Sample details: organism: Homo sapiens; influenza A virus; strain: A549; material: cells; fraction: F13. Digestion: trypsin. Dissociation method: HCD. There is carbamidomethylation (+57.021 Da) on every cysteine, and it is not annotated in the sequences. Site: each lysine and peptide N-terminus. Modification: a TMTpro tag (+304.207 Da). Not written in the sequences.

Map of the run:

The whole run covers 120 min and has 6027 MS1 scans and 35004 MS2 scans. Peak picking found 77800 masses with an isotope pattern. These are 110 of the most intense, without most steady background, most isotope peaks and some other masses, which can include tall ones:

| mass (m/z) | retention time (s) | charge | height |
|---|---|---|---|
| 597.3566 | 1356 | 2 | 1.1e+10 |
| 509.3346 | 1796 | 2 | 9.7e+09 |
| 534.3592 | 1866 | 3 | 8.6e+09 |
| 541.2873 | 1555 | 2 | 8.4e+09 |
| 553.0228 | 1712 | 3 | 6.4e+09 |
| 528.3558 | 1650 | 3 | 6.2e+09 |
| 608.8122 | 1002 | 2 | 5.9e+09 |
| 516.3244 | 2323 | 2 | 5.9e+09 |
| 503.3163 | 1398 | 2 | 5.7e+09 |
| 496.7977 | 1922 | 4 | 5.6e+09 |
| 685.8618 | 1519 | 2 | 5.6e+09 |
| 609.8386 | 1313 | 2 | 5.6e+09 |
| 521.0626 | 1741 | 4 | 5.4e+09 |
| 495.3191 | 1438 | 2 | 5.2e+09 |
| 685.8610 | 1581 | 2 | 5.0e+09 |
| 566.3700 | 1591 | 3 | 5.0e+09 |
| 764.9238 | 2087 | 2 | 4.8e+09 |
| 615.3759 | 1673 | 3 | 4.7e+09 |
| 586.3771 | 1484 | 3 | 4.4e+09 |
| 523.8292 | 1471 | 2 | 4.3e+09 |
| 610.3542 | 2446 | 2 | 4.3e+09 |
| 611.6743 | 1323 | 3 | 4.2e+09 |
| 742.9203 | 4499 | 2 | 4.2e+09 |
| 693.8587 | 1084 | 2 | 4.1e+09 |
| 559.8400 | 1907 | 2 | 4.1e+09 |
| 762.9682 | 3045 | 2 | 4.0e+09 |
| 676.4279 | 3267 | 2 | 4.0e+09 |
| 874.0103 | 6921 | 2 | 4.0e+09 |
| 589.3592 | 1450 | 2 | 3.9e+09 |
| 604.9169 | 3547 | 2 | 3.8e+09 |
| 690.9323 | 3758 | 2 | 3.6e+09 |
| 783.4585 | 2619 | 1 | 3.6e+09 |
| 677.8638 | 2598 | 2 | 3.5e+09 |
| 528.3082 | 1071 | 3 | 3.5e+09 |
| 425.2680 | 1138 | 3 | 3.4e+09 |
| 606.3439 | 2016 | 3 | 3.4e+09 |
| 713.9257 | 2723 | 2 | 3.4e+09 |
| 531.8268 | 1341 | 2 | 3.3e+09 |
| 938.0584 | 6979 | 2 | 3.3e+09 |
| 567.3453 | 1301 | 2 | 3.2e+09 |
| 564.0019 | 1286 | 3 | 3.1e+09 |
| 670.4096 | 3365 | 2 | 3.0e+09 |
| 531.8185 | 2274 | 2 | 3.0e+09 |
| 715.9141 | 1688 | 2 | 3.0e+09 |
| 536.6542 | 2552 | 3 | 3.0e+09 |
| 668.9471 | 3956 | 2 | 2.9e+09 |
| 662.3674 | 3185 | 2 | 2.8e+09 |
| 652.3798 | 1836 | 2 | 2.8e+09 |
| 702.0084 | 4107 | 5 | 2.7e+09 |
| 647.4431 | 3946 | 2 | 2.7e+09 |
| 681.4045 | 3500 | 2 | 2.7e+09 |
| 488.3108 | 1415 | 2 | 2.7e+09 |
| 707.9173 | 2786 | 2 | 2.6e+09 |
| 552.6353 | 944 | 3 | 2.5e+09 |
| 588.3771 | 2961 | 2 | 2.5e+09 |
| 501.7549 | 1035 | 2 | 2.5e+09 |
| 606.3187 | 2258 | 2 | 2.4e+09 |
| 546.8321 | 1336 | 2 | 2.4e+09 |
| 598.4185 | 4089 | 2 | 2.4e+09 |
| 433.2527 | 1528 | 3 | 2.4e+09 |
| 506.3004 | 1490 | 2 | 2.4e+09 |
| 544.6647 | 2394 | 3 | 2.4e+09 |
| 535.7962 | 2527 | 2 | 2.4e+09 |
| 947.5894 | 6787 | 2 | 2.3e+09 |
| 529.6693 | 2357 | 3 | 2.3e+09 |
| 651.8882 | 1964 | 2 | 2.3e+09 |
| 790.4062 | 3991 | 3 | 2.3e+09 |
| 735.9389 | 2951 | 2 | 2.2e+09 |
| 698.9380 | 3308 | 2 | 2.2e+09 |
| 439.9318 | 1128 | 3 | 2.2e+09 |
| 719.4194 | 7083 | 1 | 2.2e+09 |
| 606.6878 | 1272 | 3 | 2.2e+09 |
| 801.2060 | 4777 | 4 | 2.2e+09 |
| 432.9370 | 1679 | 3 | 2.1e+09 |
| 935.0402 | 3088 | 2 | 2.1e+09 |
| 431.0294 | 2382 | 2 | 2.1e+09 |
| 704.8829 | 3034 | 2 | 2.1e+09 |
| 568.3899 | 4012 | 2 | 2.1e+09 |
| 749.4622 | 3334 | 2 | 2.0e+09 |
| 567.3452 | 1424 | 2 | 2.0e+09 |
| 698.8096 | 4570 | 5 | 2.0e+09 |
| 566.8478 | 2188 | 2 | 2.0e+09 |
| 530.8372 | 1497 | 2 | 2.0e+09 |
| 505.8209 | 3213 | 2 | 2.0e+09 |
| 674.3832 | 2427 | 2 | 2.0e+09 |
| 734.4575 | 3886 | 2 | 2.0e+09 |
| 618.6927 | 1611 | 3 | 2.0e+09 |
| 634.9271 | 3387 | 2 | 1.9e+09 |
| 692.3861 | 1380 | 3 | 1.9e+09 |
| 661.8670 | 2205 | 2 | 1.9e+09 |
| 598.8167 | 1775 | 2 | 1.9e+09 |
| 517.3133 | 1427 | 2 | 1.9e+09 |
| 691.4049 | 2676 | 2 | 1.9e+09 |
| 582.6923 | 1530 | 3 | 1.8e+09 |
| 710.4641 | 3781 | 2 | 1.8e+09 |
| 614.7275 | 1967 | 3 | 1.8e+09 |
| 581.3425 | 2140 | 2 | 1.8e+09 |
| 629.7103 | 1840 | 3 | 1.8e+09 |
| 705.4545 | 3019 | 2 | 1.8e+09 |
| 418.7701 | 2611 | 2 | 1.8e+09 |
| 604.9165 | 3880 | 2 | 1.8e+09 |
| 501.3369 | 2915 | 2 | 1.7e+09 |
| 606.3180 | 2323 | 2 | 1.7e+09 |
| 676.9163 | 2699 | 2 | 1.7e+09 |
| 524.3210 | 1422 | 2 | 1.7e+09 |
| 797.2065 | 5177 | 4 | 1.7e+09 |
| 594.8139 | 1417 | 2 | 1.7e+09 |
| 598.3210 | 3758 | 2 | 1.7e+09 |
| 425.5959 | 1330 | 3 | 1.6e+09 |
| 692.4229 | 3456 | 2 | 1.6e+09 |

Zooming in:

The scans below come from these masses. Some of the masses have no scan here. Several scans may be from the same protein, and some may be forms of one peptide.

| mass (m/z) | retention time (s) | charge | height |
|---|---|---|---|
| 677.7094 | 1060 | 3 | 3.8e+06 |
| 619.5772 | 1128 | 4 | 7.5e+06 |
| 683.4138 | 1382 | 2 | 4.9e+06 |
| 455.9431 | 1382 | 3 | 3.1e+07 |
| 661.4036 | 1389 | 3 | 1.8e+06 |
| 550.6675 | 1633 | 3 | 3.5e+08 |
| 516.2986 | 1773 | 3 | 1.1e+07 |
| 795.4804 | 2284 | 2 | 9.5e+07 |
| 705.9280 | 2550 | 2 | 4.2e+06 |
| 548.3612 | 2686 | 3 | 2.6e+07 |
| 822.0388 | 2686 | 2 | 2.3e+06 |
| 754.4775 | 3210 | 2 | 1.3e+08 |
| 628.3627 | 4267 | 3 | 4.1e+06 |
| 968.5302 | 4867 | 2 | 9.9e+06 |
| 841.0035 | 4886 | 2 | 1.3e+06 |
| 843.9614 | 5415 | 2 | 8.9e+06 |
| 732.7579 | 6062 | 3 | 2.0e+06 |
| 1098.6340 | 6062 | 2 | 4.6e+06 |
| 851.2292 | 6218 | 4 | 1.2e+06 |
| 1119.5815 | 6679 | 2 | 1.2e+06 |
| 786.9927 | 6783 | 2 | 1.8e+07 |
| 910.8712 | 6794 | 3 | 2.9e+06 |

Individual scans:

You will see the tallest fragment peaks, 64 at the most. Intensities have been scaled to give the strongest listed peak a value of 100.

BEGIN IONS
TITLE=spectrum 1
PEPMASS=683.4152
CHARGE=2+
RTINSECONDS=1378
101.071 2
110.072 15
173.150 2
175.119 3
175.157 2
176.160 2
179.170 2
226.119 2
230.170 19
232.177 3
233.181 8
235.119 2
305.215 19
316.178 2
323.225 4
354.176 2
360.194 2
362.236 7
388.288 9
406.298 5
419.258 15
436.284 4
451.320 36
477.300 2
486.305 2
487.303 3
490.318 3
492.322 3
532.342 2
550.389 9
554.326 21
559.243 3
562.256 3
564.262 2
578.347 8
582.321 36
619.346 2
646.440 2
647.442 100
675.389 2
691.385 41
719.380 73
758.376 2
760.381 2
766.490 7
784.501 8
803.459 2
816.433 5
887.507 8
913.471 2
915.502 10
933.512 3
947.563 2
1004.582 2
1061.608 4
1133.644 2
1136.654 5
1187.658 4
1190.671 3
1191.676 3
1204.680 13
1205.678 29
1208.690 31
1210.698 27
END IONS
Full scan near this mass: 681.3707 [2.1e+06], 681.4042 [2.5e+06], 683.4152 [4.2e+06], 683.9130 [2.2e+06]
Sequence: GGYHPVK, probable
Protein: SRSF protein kinase 2 (SRPK2, P78362) (or a close relative)
Peak assignments:
m/z 647.442: y3
m/z 719.380: b4
m/z 691.385: a4
m/z 451.320: y1
m/z 582.321: b3
m/z 554.326: a3
m/z 305.215: intact tag
m/z 419.258: b2
m/z 110.072: Imm-H
m/z 915.502: b6
m/z 550.389: y2
m/z 784.501: y4
m/z 887.507: a6
m/z 362.236: b1
m/z 766.490: y4-18
m/z 816.433: b5
m/z 235.119: internal-HP
m/z 1004.582: y6
m/z 360.194: b4^2
m/z 947.563: y5

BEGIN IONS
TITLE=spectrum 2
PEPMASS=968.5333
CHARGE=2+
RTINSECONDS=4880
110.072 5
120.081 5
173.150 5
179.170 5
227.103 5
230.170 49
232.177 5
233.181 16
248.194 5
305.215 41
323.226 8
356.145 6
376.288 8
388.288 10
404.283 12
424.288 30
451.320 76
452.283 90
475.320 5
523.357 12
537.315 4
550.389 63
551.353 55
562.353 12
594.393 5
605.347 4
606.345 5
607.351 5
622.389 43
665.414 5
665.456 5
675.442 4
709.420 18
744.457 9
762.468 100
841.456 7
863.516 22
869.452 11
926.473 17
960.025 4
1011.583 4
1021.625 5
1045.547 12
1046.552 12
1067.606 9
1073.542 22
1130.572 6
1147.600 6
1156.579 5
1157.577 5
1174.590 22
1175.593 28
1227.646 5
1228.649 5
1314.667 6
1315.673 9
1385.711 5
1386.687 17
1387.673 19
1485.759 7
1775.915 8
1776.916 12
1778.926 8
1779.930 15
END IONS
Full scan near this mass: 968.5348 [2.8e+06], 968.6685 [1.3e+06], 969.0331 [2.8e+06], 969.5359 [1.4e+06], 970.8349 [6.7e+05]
Sequence: FVASCGFTPDVK, confident
Protein: Transducin beta-like protein 2 (TBL2, Q9Y4P3)
Peak assignments:
m/z 762.468: y4
m/z 452.283: b1
m/z 451.320: y1
m/z 550.389: y2
m/z 551.353: b2
m/z 622.389: b3
m/z 305.215: intact tag
m/z 424.288: a1
m/z 1175.593: b8 13C
m/z 1174.590: b8
m/z 863.516: y5
m/z 1073.542: b7
m/z 709.420: b4
m/z 926.473: b6
m/z 1046.552: a7 13C
m/z 523.357: a2
m/z 1045.547: a7
m/z 869.452: b5
m/z 744.457: y4-18
m/z 1067.606: y7
m/z 1315.673: y9 13C
m/z 841.456: a5
m/z 1314.667: y9
m/z 120.081: Imm-F
m/z 1228.649: y8 13C
m/z 1385.711: y10
m/z 1227.646: y8
m/z 665.414: y3
m/z 1157.577: b8-18 13C
m/z 594.393: a3
m/z 1156.579: b8-18

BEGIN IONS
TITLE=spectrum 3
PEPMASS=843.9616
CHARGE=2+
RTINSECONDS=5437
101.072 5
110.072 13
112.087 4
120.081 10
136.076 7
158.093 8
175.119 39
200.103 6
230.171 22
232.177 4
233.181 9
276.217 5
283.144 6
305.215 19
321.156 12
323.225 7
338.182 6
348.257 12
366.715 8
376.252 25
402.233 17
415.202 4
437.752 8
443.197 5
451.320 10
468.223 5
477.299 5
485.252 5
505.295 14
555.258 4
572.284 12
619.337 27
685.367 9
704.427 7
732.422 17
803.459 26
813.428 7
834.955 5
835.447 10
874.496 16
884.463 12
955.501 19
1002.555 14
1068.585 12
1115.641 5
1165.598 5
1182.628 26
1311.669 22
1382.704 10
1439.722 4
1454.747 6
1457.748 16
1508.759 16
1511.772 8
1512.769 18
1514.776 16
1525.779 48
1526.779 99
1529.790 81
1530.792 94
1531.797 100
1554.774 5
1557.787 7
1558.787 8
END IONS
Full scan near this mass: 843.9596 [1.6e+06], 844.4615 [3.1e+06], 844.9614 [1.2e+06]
Sequence: AENLAAQLSFYR, confident
Protein: Torsin-4A (TOR4A, Q9NXH8)
Peak assignments:
m/z 175.119: y1
m/z 619.337: b3
m/z 1182.628: y10
m/z 803.459: b5
m/z 376.252: b1
m/z 1311.669: y11
m/z 955.501: y8
m/z 305.215: intact tag
m/z 732.422: b4
m/z 874.496: b6
m/z 1002.555: b7
m/z 505.295: b2
m/z 348.257: a1
m/z 1068.585: y9
m/z 321.156: y2-17
m/z 884.463: y7
m/z 572.284: y4
m/z 120.081: Imm-F
m/z 835.447: precursor-17^2
m/z 685.367: y5
m/z 158.093: y1-17
m/z 813.428: y6
m/z 704.427: a4
m/z 136.076: Imm-Y
m/z 338.182: y2
m/z 477.299: a2
m/z 101.072: Imm-Q
m/z 1165.598: y10-17
m/z 834.955: precursor-18^2
m/z 468.223: y3-17
m/z 1115.641: b8
m/z 485.252: y3
m/z 112.087: Imm-R-17
m/z 555.258: y4-17

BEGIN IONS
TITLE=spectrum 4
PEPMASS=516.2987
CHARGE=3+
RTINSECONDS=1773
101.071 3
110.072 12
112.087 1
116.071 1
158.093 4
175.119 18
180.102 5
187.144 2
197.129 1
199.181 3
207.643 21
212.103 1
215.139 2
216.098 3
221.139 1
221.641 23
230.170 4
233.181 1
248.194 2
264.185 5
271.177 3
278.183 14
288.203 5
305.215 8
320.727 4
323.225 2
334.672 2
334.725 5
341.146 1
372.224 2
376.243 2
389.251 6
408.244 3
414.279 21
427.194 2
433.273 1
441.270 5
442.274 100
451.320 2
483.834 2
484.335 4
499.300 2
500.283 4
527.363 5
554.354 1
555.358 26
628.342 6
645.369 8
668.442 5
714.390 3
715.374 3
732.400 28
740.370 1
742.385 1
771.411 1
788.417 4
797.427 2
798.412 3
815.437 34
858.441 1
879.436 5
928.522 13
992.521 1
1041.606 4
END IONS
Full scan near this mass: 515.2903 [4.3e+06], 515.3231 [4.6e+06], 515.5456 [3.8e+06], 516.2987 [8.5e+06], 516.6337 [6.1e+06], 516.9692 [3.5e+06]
Sequence: HLLM[Oxidation]SQQTLR, probable
Protein: Putative ribosome-binding factor A, mitochondrial (RBFA, Q8N0V3)
Peak assignments:
m/z 442.274: b1
m/z 815.437: y7-64
m/z 732.400: y6
m/z 555.358: b2
m/z 221.641: b1^2
m/z 414.279: a1
m/z 175.119: y1
m/z 278.183: b2^2
m/z 928.522: y8-64
m/z 110.072: Imm-H
m/z 305.215: intact tag
m/z 645.369: y5
m/z 389.251: y3
m/z 628.342: y5-17
m/z 288.203: y2
m/z 879.436: y7
m/z 668.442: b3
m/z 334.725: b3^2
m/z 527.363: a2
m/z 1041.606: y9-64
m/z 158.093: y1-17
m/z 500.283: y4-17
m/z 101.071: Imm-Q
m/z 408.244: b4^2
m/z 715.374: y6-17
m/z 271.177: y2-17
m/z 714.390: y6-18
m/z 216.098: internal-SQ
m/z 499.300: y4-18
m/z 372.224: y3-17
m/z 187.144: internal-TL-28
m/z 215.139: internal-TL
m/z 197.129: internal-TL-18
m/z 112.087: Imm-R-17
m/z 992.521: y8

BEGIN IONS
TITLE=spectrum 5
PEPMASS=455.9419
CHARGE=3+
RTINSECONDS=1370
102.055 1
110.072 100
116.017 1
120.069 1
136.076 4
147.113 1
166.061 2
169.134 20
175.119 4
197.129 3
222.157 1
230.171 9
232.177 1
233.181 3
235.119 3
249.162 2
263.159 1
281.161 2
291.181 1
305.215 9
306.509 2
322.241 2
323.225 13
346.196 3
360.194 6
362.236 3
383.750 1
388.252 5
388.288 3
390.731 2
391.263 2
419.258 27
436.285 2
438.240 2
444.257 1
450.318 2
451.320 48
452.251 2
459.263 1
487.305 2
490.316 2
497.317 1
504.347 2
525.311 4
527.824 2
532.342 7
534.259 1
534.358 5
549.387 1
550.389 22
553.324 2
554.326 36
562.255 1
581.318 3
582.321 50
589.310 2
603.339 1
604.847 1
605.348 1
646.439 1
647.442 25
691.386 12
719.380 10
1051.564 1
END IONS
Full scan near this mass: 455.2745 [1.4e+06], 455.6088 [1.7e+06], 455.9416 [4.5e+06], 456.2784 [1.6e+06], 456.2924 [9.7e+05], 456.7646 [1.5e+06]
The same neutral mass as scan 1, at another charge and at about the same time. The peaks in common include scan 1's b1, b2, b3, b4, b4^2, y1, y2 and y3.
Sequence: GGYHPVK, confident
Protein: SRSF protein kinase 2 (SRPK2, P78362) (or a close relative)
Peak assignments:
m/z 110.072: Imm-H
m/z 582.321: b3
m/z 451.320: y1
m/z 554.326: a3
m/z 419.258: b2
m/z 647.442: y3
m/z 550.389: y2
m/z 169.134: internal-PV-28
m/z 691.386: a4
m/z 719.380: b4
m/z 305.215: intact tag
m/z 360.194: b4^2
m/z 136.076: Imm-Y
m/z 235.119: internal-HP
m/z 197.129: internal-PV
m/z 362.236: b1
m/z 391.263: a2

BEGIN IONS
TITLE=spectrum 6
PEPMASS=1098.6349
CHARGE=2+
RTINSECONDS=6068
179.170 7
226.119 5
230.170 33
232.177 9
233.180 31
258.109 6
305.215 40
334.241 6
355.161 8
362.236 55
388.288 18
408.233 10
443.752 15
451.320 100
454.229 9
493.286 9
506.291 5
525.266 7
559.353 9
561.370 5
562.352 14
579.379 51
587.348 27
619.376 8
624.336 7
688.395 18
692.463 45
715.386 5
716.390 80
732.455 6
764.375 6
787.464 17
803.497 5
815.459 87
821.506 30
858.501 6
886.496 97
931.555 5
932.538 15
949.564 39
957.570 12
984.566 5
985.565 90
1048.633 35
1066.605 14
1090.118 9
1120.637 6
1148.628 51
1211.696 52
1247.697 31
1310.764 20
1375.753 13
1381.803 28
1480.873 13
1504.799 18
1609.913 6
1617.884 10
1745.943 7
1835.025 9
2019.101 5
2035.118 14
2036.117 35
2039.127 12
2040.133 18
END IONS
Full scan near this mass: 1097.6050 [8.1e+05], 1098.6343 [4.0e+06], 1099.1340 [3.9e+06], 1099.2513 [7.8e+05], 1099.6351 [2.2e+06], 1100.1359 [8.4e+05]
Sequence: GPQEVAVYVQELQK, confident
Protein: Early endosome antigen 1 (EEA1, Q15075)
Peak assignments:
m/z 451.320: y1
m/z 886.496: b6
m/z 985.565: b7
m/z 815.459: b5
m/z 716.390: b4
m/z 362.236: b1
m/z 1211.696: y7
m/z 579.379: y2
m/z 1148.628: b8
m/z 692.463: y3
m/z 305.215: intact tag
m/z 949.564: y5
m/z 1048.633: y6
m/z 1247.697: b9
m/z 821.506: y4
m/z 1381.803: y9
m/z 587.348: b3
m/z 1310.764: y8
m/z 688.395: a4
m/z 1504.799: b11
m/z 787.464: a5
m/z 932.538: y5-17
m/z 562.352: y2-17
m/z 1480.873: y10
m/z 1375.753: b10
m/z 957.570: a7
m/z 1617.884: b12
m/z 454.229: internal-PQEV
m/z 1090.118: precursor-17^2
m/z 559.353: a3
m/z 1835.025: y13
m/z 355.161: internal-PQE
m/z 525.266: internal-PQEVA
m/z 624.336: internal-PQEVAV
m/z 1745.943: b13
m/z 258.109: internal-QE
m/z 334.241: a1
m/z 1120.637: a8
m/z 858.501: a6
m/z 1609.913: y11
m/z 226.119: internal-PQ
m/z 931.555: y5-18
m/z 803.497: y4-18
m/z 561.370: y2-18

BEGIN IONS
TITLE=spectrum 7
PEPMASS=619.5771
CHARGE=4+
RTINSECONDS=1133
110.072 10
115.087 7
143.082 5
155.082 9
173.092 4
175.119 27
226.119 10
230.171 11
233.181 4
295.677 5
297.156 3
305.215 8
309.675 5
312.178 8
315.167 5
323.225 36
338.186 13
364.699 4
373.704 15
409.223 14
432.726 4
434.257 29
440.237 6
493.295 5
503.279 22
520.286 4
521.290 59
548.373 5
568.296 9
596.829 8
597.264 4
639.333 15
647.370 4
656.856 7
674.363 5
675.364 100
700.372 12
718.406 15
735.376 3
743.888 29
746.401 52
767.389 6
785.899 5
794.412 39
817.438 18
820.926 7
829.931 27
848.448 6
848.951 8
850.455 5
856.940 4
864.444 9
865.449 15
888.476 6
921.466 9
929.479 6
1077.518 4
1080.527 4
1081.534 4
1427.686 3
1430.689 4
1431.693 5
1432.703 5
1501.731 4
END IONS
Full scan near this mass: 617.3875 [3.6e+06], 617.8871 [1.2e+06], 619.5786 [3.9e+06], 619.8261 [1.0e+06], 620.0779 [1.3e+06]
Sequence: EEAGGLLQCPEVAKADR, carrying an aluminium ion in place of three protons (+23.958 Da) at an undetermined site, unlikely
Protein: Retinoic acid-induced protein 1 (RAI1, Q7Z5J4), if the peptide is right
Peak assignments:
m/z 434.257: b1
m/z 175.119: y1
m/z 817.438: y4
m/z 409.223: y4^2
m/z 921.466: y14^2
m/z 864.444: y12^2
m/z 305.215: intact tag
m/z 888.476: y5
m/z 1501.731: y10

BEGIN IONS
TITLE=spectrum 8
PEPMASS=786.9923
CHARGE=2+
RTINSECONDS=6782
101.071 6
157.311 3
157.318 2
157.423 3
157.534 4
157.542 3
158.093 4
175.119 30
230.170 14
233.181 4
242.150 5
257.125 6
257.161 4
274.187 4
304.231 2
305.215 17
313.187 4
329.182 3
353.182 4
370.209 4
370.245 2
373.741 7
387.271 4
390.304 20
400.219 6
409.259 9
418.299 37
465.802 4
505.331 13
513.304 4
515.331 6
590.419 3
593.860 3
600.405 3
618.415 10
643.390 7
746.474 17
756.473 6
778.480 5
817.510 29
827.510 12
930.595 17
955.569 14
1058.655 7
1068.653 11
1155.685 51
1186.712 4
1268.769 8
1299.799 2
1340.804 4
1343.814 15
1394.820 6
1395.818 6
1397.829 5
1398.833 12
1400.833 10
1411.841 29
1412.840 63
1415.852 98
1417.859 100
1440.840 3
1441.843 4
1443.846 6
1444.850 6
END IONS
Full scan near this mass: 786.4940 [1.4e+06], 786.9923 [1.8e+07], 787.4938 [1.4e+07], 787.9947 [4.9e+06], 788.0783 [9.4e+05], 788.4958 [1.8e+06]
Sequence: ISLQAIQQLVR, confident
Protein: Nuclear pore complex protein Nup155 (NUP155, O75694)
Peak assignments:
m/z 1155.685: y10
m/z 418.299: b1
m/z 175.119: y1
m/z 817.510: b5
m/z 390.304: a1
m/z 305.215: intact tag
m/z 930.595: b6
m/z 746.474: b4
m/z 955.569: y8
m/z 505.331: b2
m/z 827.510: y7
m/z 1068.653: y9
m/z 618.415: b3
m/z 643.390: y5
m/z 1058.655: b7
m/z 101.071: Imm-Q
m/z 756.473: y6
m/z 400.219: internal-SLQA
m/z 515.331: y4
m/z 778.480: precursor-17^2
m/z 257.161: y2-17
m/z 370.209: internal-IQQ
m/z 387.271: y3
m/z 1186.712: b8
m/z 274.187: y2
m/z 313.187: internal-LQA
m/z 158.093: y1-17
m/z 590.419: a3
m/z 600.405: b3-18
m/z 329.182: internal-SLQ
m/z 370.245: y3-17
m/z 1299.799: b9

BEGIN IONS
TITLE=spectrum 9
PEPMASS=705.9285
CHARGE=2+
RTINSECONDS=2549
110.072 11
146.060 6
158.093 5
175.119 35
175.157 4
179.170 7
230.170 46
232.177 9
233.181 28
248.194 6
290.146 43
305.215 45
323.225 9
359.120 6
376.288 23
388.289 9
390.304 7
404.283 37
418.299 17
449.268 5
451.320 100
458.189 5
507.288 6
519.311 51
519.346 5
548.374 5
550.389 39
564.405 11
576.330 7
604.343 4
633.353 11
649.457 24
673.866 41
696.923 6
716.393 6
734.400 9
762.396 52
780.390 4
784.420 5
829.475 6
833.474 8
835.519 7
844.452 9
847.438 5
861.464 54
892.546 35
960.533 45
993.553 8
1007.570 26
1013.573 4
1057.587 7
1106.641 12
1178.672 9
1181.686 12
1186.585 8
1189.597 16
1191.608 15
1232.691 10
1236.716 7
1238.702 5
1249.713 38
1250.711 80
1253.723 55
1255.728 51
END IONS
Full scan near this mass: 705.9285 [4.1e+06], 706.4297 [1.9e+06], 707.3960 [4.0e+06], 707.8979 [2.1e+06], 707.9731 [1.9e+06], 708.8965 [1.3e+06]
Sequence: VDGGEVVK, confident
Protein: Dedicator of cytokinesis protein 1 (DOCK1, Q14185)
Peak assignments:
m/z 451.320: y1
m/z 861.464: b6
m/z 762.396: b5
m/z 519.311: b2
m/z 960.533: b7
m/z 305.215: intact tag
m/z 550.389: y2
m/z 404.283: b1
m/z 892.546: y6
m/z 1007.570: y7
m/z 649.457: y3
m/z 376.288: a1
m/z 633.353: b4
m/z 734.400: a5
m/z 833.474: a6
m/z 835.519: y5
m/z 576.330: b3
m/z 696.923: precursor-18^2
m/z 359.120: internal-DGGE

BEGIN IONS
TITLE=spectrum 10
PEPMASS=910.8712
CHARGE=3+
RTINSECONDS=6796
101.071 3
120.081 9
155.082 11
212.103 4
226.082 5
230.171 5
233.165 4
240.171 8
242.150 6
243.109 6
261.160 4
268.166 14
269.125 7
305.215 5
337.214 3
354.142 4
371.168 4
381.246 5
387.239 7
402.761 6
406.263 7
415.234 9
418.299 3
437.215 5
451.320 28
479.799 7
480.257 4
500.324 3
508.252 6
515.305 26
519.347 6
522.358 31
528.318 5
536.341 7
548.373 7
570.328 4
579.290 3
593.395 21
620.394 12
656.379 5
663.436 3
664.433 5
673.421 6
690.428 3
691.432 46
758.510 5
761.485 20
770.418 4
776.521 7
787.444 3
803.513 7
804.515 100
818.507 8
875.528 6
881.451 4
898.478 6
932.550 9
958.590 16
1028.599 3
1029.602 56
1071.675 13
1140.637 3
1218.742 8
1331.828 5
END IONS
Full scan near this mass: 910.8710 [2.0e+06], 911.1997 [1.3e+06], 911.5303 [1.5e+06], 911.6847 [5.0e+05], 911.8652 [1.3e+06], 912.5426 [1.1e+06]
Sequence: TLTALPGLFLQNQPGGGPAAAK, probable
Protein: AP-4 complex subunit epsilon-1 (AP4E1, Q9UPM8)
Peak assignments:
m/z 804.515: b5
m/z 1029.602: y9
m/z 691.432: b4
m/z 522.358: y2
m/z 451.320: y1
m/z 515.305: y9^2
m/z 593.395: y3
m/z 761.485: y5
m/z 958.590: b7
m/z 268.166: internal-LPG
m/z 1071.675: b8
m/z 620.394: b3
m/z 155.082: internal-PG
m/z 415.234: internal-PGLF
m/z 120.081: Imm-F
m/z 932.550: y8
m/z 1218.742: b9
m/z 818.507: y6
m/z 269.125: internal-PGGG
m/z 776.521: a5
m/z 406.263: b1
m/z 519.347: b2
m/z 673.421: b4-18
m/z 243.109: internal-QN
m/z 875.528: y7
m/z 242.150: internal-LQ
m/z 528.318: internal-PGLFL
m/z 656.379: internal-PGLFLQ
m/z 1331.828: b10
m/z 305.215: intact tag
m/z 437.215: internal-PGGGPA
m/z 381.246: y5^2
m/z 664.433: y4
m/z 261.160: internal-LF
m/z 212.103: internal-PGG
m/z 371.168: internal-QNQ
m/z 233.165: internal-LF-28
m/z 663.436: a4
m/z 1140.637: y10-17
m/z 101.071: Imm-Q

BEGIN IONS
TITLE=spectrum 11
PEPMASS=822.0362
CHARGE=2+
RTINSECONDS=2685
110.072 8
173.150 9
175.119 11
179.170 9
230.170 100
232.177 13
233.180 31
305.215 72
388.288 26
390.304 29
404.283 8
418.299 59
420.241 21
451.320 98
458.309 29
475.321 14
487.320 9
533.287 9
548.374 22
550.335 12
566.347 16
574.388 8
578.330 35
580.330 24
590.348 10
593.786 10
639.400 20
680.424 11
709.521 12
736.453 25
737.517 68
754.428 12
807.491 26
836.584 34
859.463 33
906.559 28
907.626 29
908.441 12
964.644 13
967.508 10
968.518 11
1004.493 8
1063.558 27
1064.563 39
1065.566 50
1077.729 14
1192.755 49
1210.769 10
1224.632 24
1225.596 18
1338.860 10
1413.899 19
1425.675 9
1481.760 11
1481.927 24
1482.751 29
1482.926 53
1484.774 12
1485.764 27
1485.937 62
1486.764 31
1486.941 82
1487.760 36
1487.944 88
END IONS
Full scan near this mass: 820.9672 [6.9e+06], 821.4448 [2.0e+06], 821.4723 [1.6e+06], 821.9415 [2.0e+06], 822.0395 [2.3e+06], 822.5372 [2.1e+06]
Sequence: KVAGLDK, confident
Protein: Mitochondrial ornithine transporter 1 (SLC25A15, Q9Y619)
Peak assignments:
m/z 451.320: y1
m/z 305.215: intact tag
m/z 737.517: b1
m/z 1192.755: b6
m/z 836.584: b2
m/z 907.626: b3
m/z 906.559: y6
m/z 807.491: y5
m/z 736.453: y4
m/z 566.347: y2
m/z 1077.729: b5
m/z 964.644: b4
m/z 709.521: a1

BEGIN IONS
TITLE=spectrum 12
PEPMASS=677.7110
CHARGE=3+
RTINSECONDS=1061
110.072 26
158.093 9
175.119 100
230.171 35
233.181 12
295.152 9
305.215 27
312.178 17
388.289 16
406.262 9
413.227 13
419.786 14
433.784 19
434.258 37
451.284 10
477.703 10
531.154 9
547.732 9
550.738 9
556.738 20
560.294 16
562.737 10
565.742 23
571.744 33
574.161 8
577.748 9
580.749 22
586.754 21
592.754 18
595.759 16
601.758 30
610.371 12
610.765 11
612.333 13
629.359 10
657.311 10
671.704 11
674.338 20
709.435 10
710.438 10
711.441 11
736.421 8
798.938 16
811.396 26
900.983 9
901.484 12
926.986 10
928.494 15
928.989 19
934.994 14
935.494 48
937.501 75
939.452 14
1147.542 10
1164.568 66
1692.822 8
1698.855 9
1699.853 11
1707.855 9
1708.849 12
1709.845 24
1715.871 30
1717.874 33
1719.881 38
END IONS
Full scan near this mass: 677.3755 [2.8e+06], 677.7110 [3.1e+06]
Sequence: EKPQQHNFTHR as its M+1 isotope, confident
Protein: Transducin beta-like protein 2 (TBL2, Q9Y4P3)
Peak assignments:
m/z 175.119: y1
m/z 1164.568: y9
m/z 434.258: b1
m/z 305.215: intact tag
m/z 110.072: Imm-H
m/z 811.396: y6
m/z 674.338: y5
m/z 433.784: b2^2
m/z 312.178: y2
m/z 798.938: y10^2
m/z 560.294: y4
m/z 939.452: y7
m/z 413.227: y3
m/z 610.371: b5^2
m/z 671.704: precursor-17^3
m/z 1147.542: y9-17
m/z 657.311: y5-17
m/z 295.152: y2-17
m/z 406.262: a1
m/z 158.093: y1-17

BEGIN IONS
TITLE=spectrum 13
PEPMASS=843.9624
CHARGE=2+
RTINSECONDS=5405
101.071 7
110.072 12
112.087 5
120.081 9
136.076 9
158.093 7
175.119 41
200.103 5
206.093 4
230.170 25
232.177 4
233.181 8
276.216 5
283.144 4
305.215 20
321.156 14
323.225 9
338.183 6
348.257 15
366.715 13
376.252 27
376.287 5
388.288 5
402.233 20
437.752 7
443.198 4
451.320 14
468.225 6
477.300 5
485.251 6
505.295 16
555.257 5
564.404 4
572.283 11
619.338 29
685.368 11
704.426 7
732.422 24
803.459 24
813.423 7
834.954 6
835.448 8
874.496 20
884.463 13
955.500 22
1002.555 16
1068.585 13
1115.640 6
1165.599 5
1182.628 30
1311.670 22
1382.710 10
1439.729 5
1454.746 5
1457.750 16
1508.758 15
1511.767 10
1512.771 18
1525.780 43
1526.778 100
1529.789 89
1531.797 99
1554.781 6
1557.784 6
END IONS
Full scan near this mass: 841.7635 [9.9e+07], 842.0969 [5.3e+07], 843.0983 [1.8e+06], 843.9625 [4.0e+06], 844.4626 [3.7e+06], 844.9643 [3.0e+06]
The same precursor as scan 3. The peaks in common include that scan's y4, y5, y6, y7, y8, y9, y10 and y11.
Sequence: AENLAAQLSFYR, confident
Protein: Torsin-4A (TOR4A, Q9NXH8)
Peak assignments:
m/z 175.119: y1
m/z 1182.628: y10
m/z 619.338: b3
m/z 376.252: b1
m/z 803.459: b5
m/z 732.422: b4
m/z 1311.670: y11
m/z 955.500: y8
m/z 874.496: b6
m/z 305.215: intact tag
m/z 1002.555: b7
m/z 505.295: b2
m/z 348.257: a1
m/z 321.156: y2-17
m/z 884.463: y7
m/z 1068.585: y9
m/z 685.368: y5
m/z 572.283: y4
m/z 120.081: Imm-F
m/z 136.076: Imm-Y
m/z 835.448: precursor-17^2
m/z 813.423: y6
m/z 704.426: a4
m/z 101.071: Imm-Q
m/z 158.093: y1-17
m/z 834.954: precursor-18^2
m/z 485.251: y3
m/z 1115.640: b8
m/z 338.183: y2
m/z 468.225: y3-17
m/z 555.257: y4-17
m/z 112.087: Imm-R-17
m/z 200.103: internal-AQ
m/z 1165.599: y10-17
m/z 477.300: a2

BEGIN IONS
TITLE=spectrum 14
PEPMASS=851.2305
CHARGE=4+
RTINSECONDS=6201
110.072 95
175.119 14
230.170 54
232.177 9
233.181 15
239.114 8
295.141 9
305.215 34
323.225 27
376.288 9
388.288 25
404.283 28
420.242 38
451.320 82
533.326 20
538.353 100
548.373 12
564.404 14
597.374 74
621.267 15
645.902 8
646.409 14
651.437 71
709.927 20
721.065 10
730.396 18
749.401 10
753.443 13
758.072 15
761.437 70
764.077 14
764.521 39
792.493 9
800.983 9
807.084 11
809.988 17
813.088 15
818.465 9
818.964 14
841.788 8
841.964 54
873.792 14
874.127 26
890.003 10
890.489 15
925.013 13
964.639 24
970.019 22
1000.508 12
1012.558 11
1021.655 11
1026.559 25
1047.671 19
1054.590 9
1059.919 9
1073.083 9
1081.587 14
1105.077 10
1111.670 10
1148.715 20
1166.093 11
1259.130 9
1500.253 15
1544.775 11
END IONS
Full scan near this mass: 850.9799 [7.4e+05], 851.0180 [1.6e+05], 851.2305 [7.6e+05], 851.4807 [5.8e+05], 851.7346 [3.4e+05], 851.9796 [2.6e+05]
Sequence: DILDKPQSICCLHTM[Oxidation]LSLLSK as its M+1 isotope, confident
Protein: Rab3 GTPase-activating protein non-catalytic subunit (RAB3GAP2, Q9H2M9)
Peak assignments:
m/z 538.353: y2
m/z 110.072: Imm-H
m/z 451.320: y1
m/z 597.374: b5^2
m/z 651.437: y3
m/z 761.437: b4
m/z 764.521: y4
m/z 420.242: b1
m/z 305.215: intact tag
m/z 1026.559: b12^2
m/z 964.639: y6
m/z 970.019: b11^2
m/z 1148.715: y8-64
m/z 533.326: b2
m/z 709.927: b7^2
m/z 1047.671: y7-64
m/z 730.396: b13^3
m/z 809.988: b9^2
m/z 813.088: b15^3
m/z 764.077: b14^3
m/z 646.409: b3
m/z 753.443: b8^2
m/z 890.003: b10^2
m/z 1111.670: y7
m/z 800.983: b9-18^2
m/z 239.114: internal-HT
m/z 645.902: b6^2

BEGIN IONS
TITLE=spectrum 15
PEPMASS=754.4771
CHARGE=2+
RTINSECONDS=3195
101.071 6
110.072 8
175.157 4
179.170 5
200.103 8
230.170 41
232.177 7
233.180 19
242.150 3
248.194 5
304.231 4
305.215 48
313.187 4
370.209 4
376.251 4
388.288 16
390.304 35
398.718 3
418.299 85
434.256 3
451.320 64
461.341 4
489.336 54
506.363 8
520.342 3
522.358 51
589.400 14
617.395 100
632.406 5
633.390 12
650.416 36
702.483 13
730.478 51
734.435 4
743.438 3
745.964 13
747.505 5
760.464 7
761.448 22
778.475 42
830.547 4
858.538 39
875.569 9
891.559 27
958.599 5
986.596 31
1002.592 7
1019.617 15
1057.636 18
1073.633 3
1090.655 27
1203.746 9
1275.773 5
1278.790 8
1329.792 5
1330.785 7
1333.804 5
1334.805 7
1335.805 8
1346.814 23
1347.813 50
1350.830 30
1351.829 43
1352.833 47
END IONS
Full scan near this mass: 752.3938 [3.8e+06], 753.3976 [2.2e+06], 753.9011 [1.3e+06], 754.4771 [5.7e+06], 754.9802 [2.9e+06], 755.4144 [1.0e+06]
Sequence: LAQIQQAK, confident
Protein: Double-stranded RNA-binding protein Staufen homolog 1 (STAU1, O95793) (or a close relative)
Peak assignments:
m/z 617.395: b3
m/z 418.299: b1
m/z 451.320: y1
m/z 489.336: b2
m/z 522.358: y2
m/z 730.478: b4
m/z 305.215: intact tag
m/z 778.475: y4
m/z 858.538: b5
m/z 650.416: y3
m/z 390.304: a1
m/z 986.596: b6
m/z 891.559: y5
m/z 1090.655: y7
m/z 761.448: y4-17
m/z 1057.636: b7
m/z 1019.617: y6
m/z 589.400: a3
m/z 702.483: a4
m/z 745.964: precursor-17^2
m/z 633.390: y3-17
m/z 200.103: internal-AQ
m/z 760.464: y4-18
m/z 1002.592: y6-17
m/z 101.071: Imm-Q
m/z 958.599: a6
m/z 632.406: y3-18
m/z 461.341: a2
m/z 830.547: a5
m/z 370.209: internal-QIQ
m/z 313.187: internal-AQI
m/z 242.150: internal-QI
m/z 1073.633: y7-17

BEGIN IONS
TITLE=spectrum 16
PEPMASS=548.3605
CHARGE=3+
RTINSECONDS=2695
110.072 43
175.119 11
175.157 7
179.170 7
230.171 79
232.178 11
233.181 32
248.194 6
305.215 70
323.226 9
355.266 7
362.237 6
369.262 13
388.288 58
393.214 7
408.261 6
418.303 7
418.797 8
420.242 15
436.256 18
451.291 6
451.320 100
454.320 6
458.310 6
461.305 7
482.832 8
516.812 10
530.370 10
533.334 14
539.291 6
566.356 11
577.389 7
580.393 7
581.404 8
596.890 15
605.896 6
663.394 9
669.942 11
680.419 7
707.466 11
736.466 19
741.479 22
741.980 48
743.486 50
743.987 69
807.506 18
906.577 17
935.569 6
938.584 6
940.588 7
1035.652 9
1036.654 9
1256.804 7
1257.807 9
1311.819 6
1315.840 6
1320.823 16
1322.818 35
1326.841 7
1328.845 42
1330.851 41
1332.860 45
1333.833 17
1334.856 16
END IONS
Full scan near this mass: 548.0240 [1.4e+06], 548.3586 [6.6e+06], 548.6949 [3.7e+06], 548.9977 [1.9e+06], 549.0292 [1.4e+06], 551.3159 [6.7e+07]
The same neutral mass as scan 11, at another charge and at about the same time. Recurring here: scan 11's y1, y2, y4, y5 and y6.
Sequence: KVAGLDK, confident
Protein: Mitochondrial ornithine transporter 1 (SLC25A15, Q9Y619)
Peak assignments:
m/z 451.320: y1
m/z 736.466: y4
m/z 807.506: y5
m/z 906.577: y6
m/z 596.890: b6^2
m/z 369.262: b1^2
m/z 566.356: y2
m/z 530.370: b5-18^2
m/z 418.797: b2^2
m/z 482.832: b4^2
m/z 454.320: b3^2

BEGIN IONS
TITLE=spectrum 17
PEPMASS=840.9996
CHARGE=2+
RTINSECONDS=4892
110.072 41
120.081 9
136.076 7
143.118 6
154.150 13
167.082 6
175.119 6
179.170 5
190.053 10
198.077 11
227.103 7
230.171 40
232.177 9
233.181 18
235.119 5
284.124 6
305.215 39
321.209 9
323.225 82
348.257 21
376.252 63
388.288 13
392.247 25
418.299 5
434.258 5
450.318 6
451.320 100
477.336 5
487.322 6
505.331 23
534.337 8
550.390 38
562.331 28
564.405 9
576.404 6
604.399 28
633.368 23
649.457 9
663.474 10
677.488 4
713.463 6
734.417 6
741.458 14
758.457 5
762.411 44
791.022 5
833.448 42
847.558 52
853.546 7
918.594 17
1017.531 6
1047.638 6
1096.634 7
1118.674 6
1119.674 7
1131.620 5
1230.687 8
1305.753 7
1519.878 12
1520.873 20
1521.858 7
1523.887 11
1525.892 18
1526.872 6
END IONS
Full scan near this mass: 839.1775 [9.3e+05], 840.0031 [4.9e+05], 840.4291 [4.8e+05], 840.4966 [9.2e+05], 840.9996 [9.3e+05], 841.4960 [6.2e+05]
Sequence: AWAEAPSLVK as its M+1 isotope, probable
Protein: Retinoic acid-induced protein 1 (RAI1, Q7Z5J4)
Peak assignments:
m/z 451.320: y1
m/z 376.252: b1
m/z 847.558: y5
m/z 762.411: b4
m/z 833.448: b5
m/z 305.215: intact tag
m/z 550.390: y2
m/z 562.331: b2
m/z 633.368: b3
m/z 348.257: a1
m/z 918.594: y6
m/z 663.474: y3
m/z 534.337: a2
m/z 1119.674: y8 13C
m/z 1017.531: b7
m/z 734.417: a4
m/z 1047.638: y7
m/z 1118.674: y8

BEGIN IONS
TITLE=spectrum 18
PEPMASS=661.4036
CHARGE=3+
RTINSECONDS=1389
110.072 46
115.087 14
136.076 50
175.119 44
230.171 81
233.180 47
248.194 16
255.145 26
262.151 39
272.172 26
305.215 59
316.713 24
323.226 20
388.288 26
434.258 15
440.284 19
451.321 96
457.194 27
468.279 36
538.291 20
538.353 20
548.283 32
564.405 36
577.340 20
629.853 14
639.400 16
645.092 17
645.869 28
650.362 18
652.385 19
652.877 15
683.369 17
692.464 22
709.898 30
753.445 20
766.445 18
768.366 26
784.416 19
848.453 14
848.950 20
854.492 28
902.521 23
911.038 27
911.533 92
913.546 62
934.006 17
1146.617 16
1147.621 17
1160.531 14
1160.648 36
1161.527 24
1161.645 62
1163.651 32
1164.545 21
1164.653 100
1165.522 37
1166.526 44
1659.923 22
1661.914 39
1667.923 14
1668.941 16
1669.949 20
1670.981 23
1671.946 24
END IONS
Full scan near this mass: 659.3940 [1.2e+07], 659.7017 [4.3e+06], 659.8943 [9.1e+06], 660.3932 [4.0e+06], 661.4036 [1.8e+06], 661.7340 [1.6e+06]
Sequence: EKEASHQLK, probable
Protein: Early endosome antigen 1 (EEA1, Q15075)
Peak assignments:
m/z 451.321: y1
m/z 305.215: intact tag
m/z 110.072: Imm-H
m/z 564.405: y2
m/z 709.898: b7^2
m/z 645.869: b6^2
m/z 692.464: y3
m/z 577.340: b5^2
m/z 766.445: b8^2
m/z 434.258: b1

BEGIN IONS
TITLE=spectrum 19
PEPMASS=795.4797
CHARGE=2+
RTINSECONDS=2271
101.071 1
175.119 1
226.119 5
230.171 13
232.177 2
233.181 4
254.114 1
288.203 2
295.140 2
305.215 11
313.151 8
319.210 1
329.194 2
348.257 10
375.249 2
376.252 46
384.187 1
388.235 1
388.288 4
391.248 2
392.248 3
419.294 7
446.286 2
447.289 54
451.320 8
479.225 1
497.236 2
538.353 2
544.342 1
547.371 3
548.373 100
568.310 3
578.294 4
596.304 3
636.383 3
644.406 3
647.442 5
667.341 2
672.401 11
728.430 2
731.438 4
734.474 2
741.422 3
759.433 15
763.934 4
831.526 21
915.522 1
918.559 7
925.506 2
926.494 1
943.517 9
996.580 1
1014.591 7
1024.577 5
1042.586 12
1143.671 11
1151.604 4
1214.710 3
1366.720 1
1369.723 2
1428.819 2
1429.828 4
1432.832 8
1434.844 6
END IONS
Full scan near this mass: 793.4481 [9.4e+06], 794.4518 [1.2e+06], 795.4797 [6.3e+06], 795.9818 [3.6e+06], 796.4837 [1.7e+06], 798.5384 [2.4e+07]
Sequence: AAPQSPSVPK, confident
Protein: Nuclear pore complex protein Nup155 (NUP155, O75694)
Peak assignments:
m/z 548.373: y2
m/z 447.289: b2
m/z 376.252: b1
m/z 831.526: y5
m/z 759.433: b5
m/z 1042.586: b8
m/z 672.401: b4
m/z 1143.671: y8
m/z 305.215: intact tag
m/z 348.257: a1
m/z 943.517: b7
m/z 451.320: y1
m/z 313.151: internal-PQS
m/z 918.559: y6
m/z 419.294: a2
m/z 1014.591: a8
m/z 226.119: internal-PQ
m/z 647.442: y3
m/z 1024.577: b8-18
m/z 731.438: a5
m/z 644.406: a4
m/z 596.304: internal-PQSPSV
m/z 741.422: b5-18
m/z 1214.710: y9
m/z 925.506: b7-18
m/z 734.474: y4
m/z 295.140: internal-PQS-18
m/z 497.236: internal-PQSPS
m/z 926.494: b7-17
m/z 384.187: internal-APQS
m/z 915.522: a7
m/z 544.342: b3
m/z 101.071: Imm-Q

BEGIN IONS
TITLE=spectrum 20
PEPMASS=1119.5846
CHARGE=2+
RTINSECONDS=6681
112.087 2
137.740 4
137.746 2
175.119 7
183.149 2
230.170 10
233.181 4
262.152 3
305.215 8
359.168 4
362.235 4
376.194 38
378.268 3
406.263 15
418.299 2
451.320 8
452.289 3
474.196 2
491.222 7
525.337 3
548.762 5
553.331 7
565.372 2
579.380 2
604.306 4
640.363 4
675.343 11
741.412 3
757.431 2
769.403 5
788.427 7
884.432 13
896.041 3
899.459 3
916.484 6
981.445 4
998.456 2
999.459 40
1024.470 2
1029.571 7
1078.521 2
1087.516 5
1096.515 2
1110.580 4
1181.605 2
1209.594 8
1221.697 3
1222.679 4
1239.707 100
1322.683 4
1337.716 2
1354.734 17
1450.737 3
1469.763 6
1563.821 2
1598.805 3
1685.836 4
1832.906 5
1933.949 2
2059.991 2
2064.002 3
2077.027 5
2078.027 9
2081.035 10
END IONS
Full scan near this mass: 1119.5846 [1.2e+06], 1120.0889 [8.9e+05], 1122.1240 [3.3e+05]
Sequence: TFSEDDPILQIAIDNSR, confident
Protein: Nuclear pore complex protein Nup155 (NUP155, O75694)
Peak assignments:
m/z 1239.707: y11
m/z 999.459: b6
m/z 376.194: y3
m/z 1354.734: y12
m/z 406.263: b1
m/z 884.432: b5
m/z 675.343: y6
m/z 305.215: intact tag
m/z 1209.594: b8
m/z 175.119: y1
m/z 1029.571: y9
m/z 491.222: y4
m/z 553.331: b2
m/z 788.427: y7
m/z 1469.763: y13
m/z 916.484: y8
m/z 769.403: b4
m/z 1832.906: y16
m/z 1685.836: y15
m/z 640.363: b3
m/z 1222.679: y11-17
m/z 981.445: b6-18
m/z 1110.580: precursor-18^2
m/z 1322.683: b9
m/z 604.306: y5
m/z 359.168: y3-17
m/z 1598.805: y14
m/z 525.337: a2
m/z 452.289: internal-PILQ
m/z 378.268: a1
m/z 1450.737: b10
m/z 262.152: y2
m/z 1221.697: y11-18
m/z 899.459: y8-17
m/z 741.412: a4
m/z 1337.716: y12-17
m/z 1181.605: a8
m/z 565.372: internal-PILQI
m/z 1096.515: b7
m/z 112.087: Imm-R-17
m/z 1563.821: b11
m/z 474.196: y4-17

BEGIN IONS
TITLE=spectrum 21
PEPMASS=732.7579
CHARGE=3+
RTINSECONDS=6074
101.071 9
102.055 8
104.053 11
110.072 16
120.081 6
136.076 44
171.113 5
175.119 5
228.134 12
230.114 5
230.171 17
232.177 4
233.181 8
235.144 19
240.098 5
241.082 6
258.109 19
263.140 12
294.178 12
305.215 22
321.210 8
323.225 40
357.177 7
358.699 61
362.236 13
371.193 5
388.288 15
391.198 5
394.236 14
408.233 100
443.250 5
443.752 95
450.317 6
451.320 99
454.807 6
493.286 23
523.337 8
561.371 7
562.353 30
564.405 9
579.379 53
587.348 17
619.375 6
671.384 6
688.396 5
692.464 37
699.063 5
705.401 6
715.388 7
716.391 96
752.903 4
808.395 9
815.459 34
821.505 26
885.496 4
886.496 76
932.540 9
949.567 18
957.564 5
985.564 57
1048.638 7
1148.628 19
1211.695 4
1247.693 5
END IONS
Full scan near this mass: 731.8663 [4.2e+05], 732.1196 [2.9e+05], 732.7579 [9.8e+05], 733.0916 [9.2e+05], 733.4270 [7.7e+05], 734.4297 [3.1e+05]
Same neutral mass as scan 6, at another charge and at about the same time. The peaks in common include that scan's b9, y1, y2, y3, y4, y5, y6 and y7.
Sequence: GPQEVAVYVQELQK, confident
Protein: Early endosome antigen 1 (EEA1, Q15075)
Peak assignments:
m/z 451.320: y1
m/z 716.391: b4
m/z 886.496: b6
m/z 985.564: b7
m/z 579.379: y2
m/z 136.076: Imm-Y
m/z 692.464: y3
m/z 815.459: b5
m/z 562.353: y2-17
m/z 821.505: y4
m/z 305.215: intact tag
m/z 235.144: internal-VY-28
m/z 1148.628: b8
m/z 258.109: internal-QE
m/z 949.567: y5
m/z 587.348: b3
m/z 362.236: b1
m/z 263.140: internal-VY
m/z 228.134: internal-VQ
m/z 932.540: y5-17
m/z 101.071: Imm-Q
m/z 102.055: Imm-E
m/z 561.371: y2-18
m/z 357.177: internal-QEV
m/z 1048.638: y6
m/z 230.114: internal-QE-28
m/z 688.396: a4
m/z 371.193: internal-QEL
m/z 171.113: internal-VA
m/z 391.198: internal-YVQ
m/z 1247.693: b9
m/z 240.098: internal-QE-18
m/z 957.564: a7
m/z 1211.695: y7

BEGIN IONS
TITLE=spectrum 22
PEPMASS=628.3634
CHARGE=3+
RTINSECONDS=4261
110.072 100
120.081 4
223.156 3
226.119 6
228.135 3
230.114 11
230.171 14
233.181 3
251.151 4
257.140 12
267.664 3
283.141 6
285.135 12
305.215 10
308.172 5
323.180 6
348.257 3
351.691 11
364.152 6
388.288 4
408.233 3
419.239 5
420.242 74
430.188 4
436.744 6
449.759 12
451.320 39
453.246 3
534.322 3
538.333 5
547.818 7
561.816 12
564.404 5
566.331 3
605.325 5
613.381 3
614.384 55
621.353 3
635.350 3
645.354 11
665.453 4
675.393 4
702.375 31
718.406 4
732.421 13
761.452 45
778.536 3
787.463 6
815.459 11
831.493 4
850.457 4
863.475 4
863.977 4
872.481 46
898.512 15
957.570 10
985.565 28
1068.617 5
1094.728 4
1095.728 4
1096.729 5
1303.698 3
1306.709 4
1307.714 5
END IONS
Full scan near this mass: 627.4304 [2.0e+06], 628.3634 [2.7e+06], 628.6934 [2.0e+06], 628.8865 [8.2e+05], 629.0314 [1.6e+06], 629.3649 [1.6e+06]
Sequence: DPQGLGLHFYK, confident
Protein: Nuclear pore complex protein Nup155 (NUP155, O75694)
Peak assignments:
m/z 110.072: Imm-H
m/z 420.242: b1
m/z 614.384: y2
m/z 872.481: b6
m/z 761.452: y3
m/z 451.320: y1
m/z 702.375: b4
m/z 985.565: b7
m/z 898.512: y4
m/z 732.421: y10^2
m/z 257.140: internal-HF-28
m/z 561.816: b8^2
m/z 285.135: internal-HF
m/z 449.759: y4^2
m/z 815.459: b5
m/z 645.354: b3
m/z 305.215: intact tag
m/z 957.570: a7
m/z 226.119: internal-PQ
m/z 283.141: internal-PQG
m/z 787.463: a5
m/z 1068.617: y6
m/z 308.172: internal-GLH
m/z 251.151: internal-LH
m/z 120.081: Imm-F
m/z 453.246: internal-PQGLG
m/z 566.331: internal-PQGLGL
m/z 223.156: internal-LH-28
m/z 228.135: internal-GLG
m/z 635.350: b9^2

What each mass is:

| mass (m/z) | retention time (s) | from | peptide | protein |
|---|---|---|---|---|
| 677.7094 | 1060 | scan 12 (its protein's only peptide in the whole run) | EKPQQHNFTHR as its M+1 isotope | TBL2 (rests on one peptide) |
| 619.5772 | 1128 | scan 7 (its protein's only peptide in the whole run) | EEAGGLLQCPEVAKADR with an aluminium ion in place of three protons (+23.958 Da) (unlocalised) (only a guess) | RAI1, if the peptide is right (rests on one peptide) |
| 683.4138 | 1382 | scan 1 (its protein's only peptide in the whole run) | GGYHPVK | SRPK2 (or a close relative) (rests on one peptide) |
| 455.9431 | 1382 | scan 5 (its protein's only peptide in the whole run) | GGYHPVK | SRPK2 (or a close relative) (rests on one peptide) |
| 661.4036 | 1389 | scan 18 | EKEASHQLK | EEA1 |
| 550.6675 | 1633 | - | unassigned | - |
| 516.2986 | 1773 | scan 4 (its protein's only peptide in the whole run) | HLLM[Oxidation]SQQTLR | RBFA (rests on one peptide) |
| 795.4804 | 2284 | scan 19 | AAPQSPSVPK | NUP155 |
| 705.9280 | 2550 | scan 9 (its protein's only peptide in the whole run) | VDGGEVVK | DOCK1 (rests on one peptide) |
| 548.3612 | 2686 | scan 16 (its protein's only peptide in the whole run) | KVAGLDK | SLC25A15 (rests on one peptide) |
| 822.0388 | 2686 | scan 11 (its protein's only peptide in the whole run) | KVAGLDK | SLC25A15 (rests on one peptide) |
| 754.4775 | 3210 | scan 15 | LAQIQQAK | STAU1 (or a close relative) |
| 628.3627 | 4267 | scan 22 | DPQGLGLHFYK | NUP155 |
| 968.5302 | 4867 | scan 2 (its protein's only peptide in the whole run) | FVASCGFTPDVK | TBL2 (rests on one peptide) |
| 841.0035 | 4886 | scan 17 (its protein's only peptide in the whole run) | AWAEAPSLVK as its M+1 isotope | RAI1 (rests on one peptide) |
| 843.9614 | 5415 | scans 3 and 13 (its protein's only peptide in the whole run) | AENLAAQLSFYR | TOR4A (rests on one peptide) |
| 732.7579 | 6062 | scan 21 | GPQEVAVYVQELQK | EEA1 |
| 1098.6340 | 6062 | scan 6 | GPQEVAVYVQELQK | EEA1 |
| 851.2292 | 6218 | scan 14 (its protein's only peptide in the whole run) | DILDKPQSICCLHTM[Oxidation]LSLLSK as its M+1 isotope | RAB3GAP2 (rests on one peptide) |
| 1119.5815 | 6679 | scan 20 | TFSEDDPILQIAIDNSR | NUP155 |
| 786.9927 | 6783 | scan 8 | ISLQAIQQLVR | NUP155 |
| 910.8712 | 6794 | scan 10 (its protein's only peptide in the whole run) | TLTALPGLFLQNQPGGGPAAAK | AP4E1 (rests on one peptide) |

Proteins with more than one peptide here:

- Scans 2 and 12: 2 peptides of Transducin beta-like protein 2 (TBL2, Q9Y4P3). These scans cover residues 70-80 and 243-254 of its 447 residues.
- Scans 6, 18 and 21: 2 peptides of Early endosome antigen 1 (EEA1, Q15075). These scans cover residues 279-292 and 922-930 of its 1411 residues.
- Scans 8, 19, 20 and 22: 4 peptides of Nuclear pore complex protein Nup155 (NUP155, O75694). These scans cover residues 272-288, 776-786, 941-951 and 988-997 of its 1391 residues.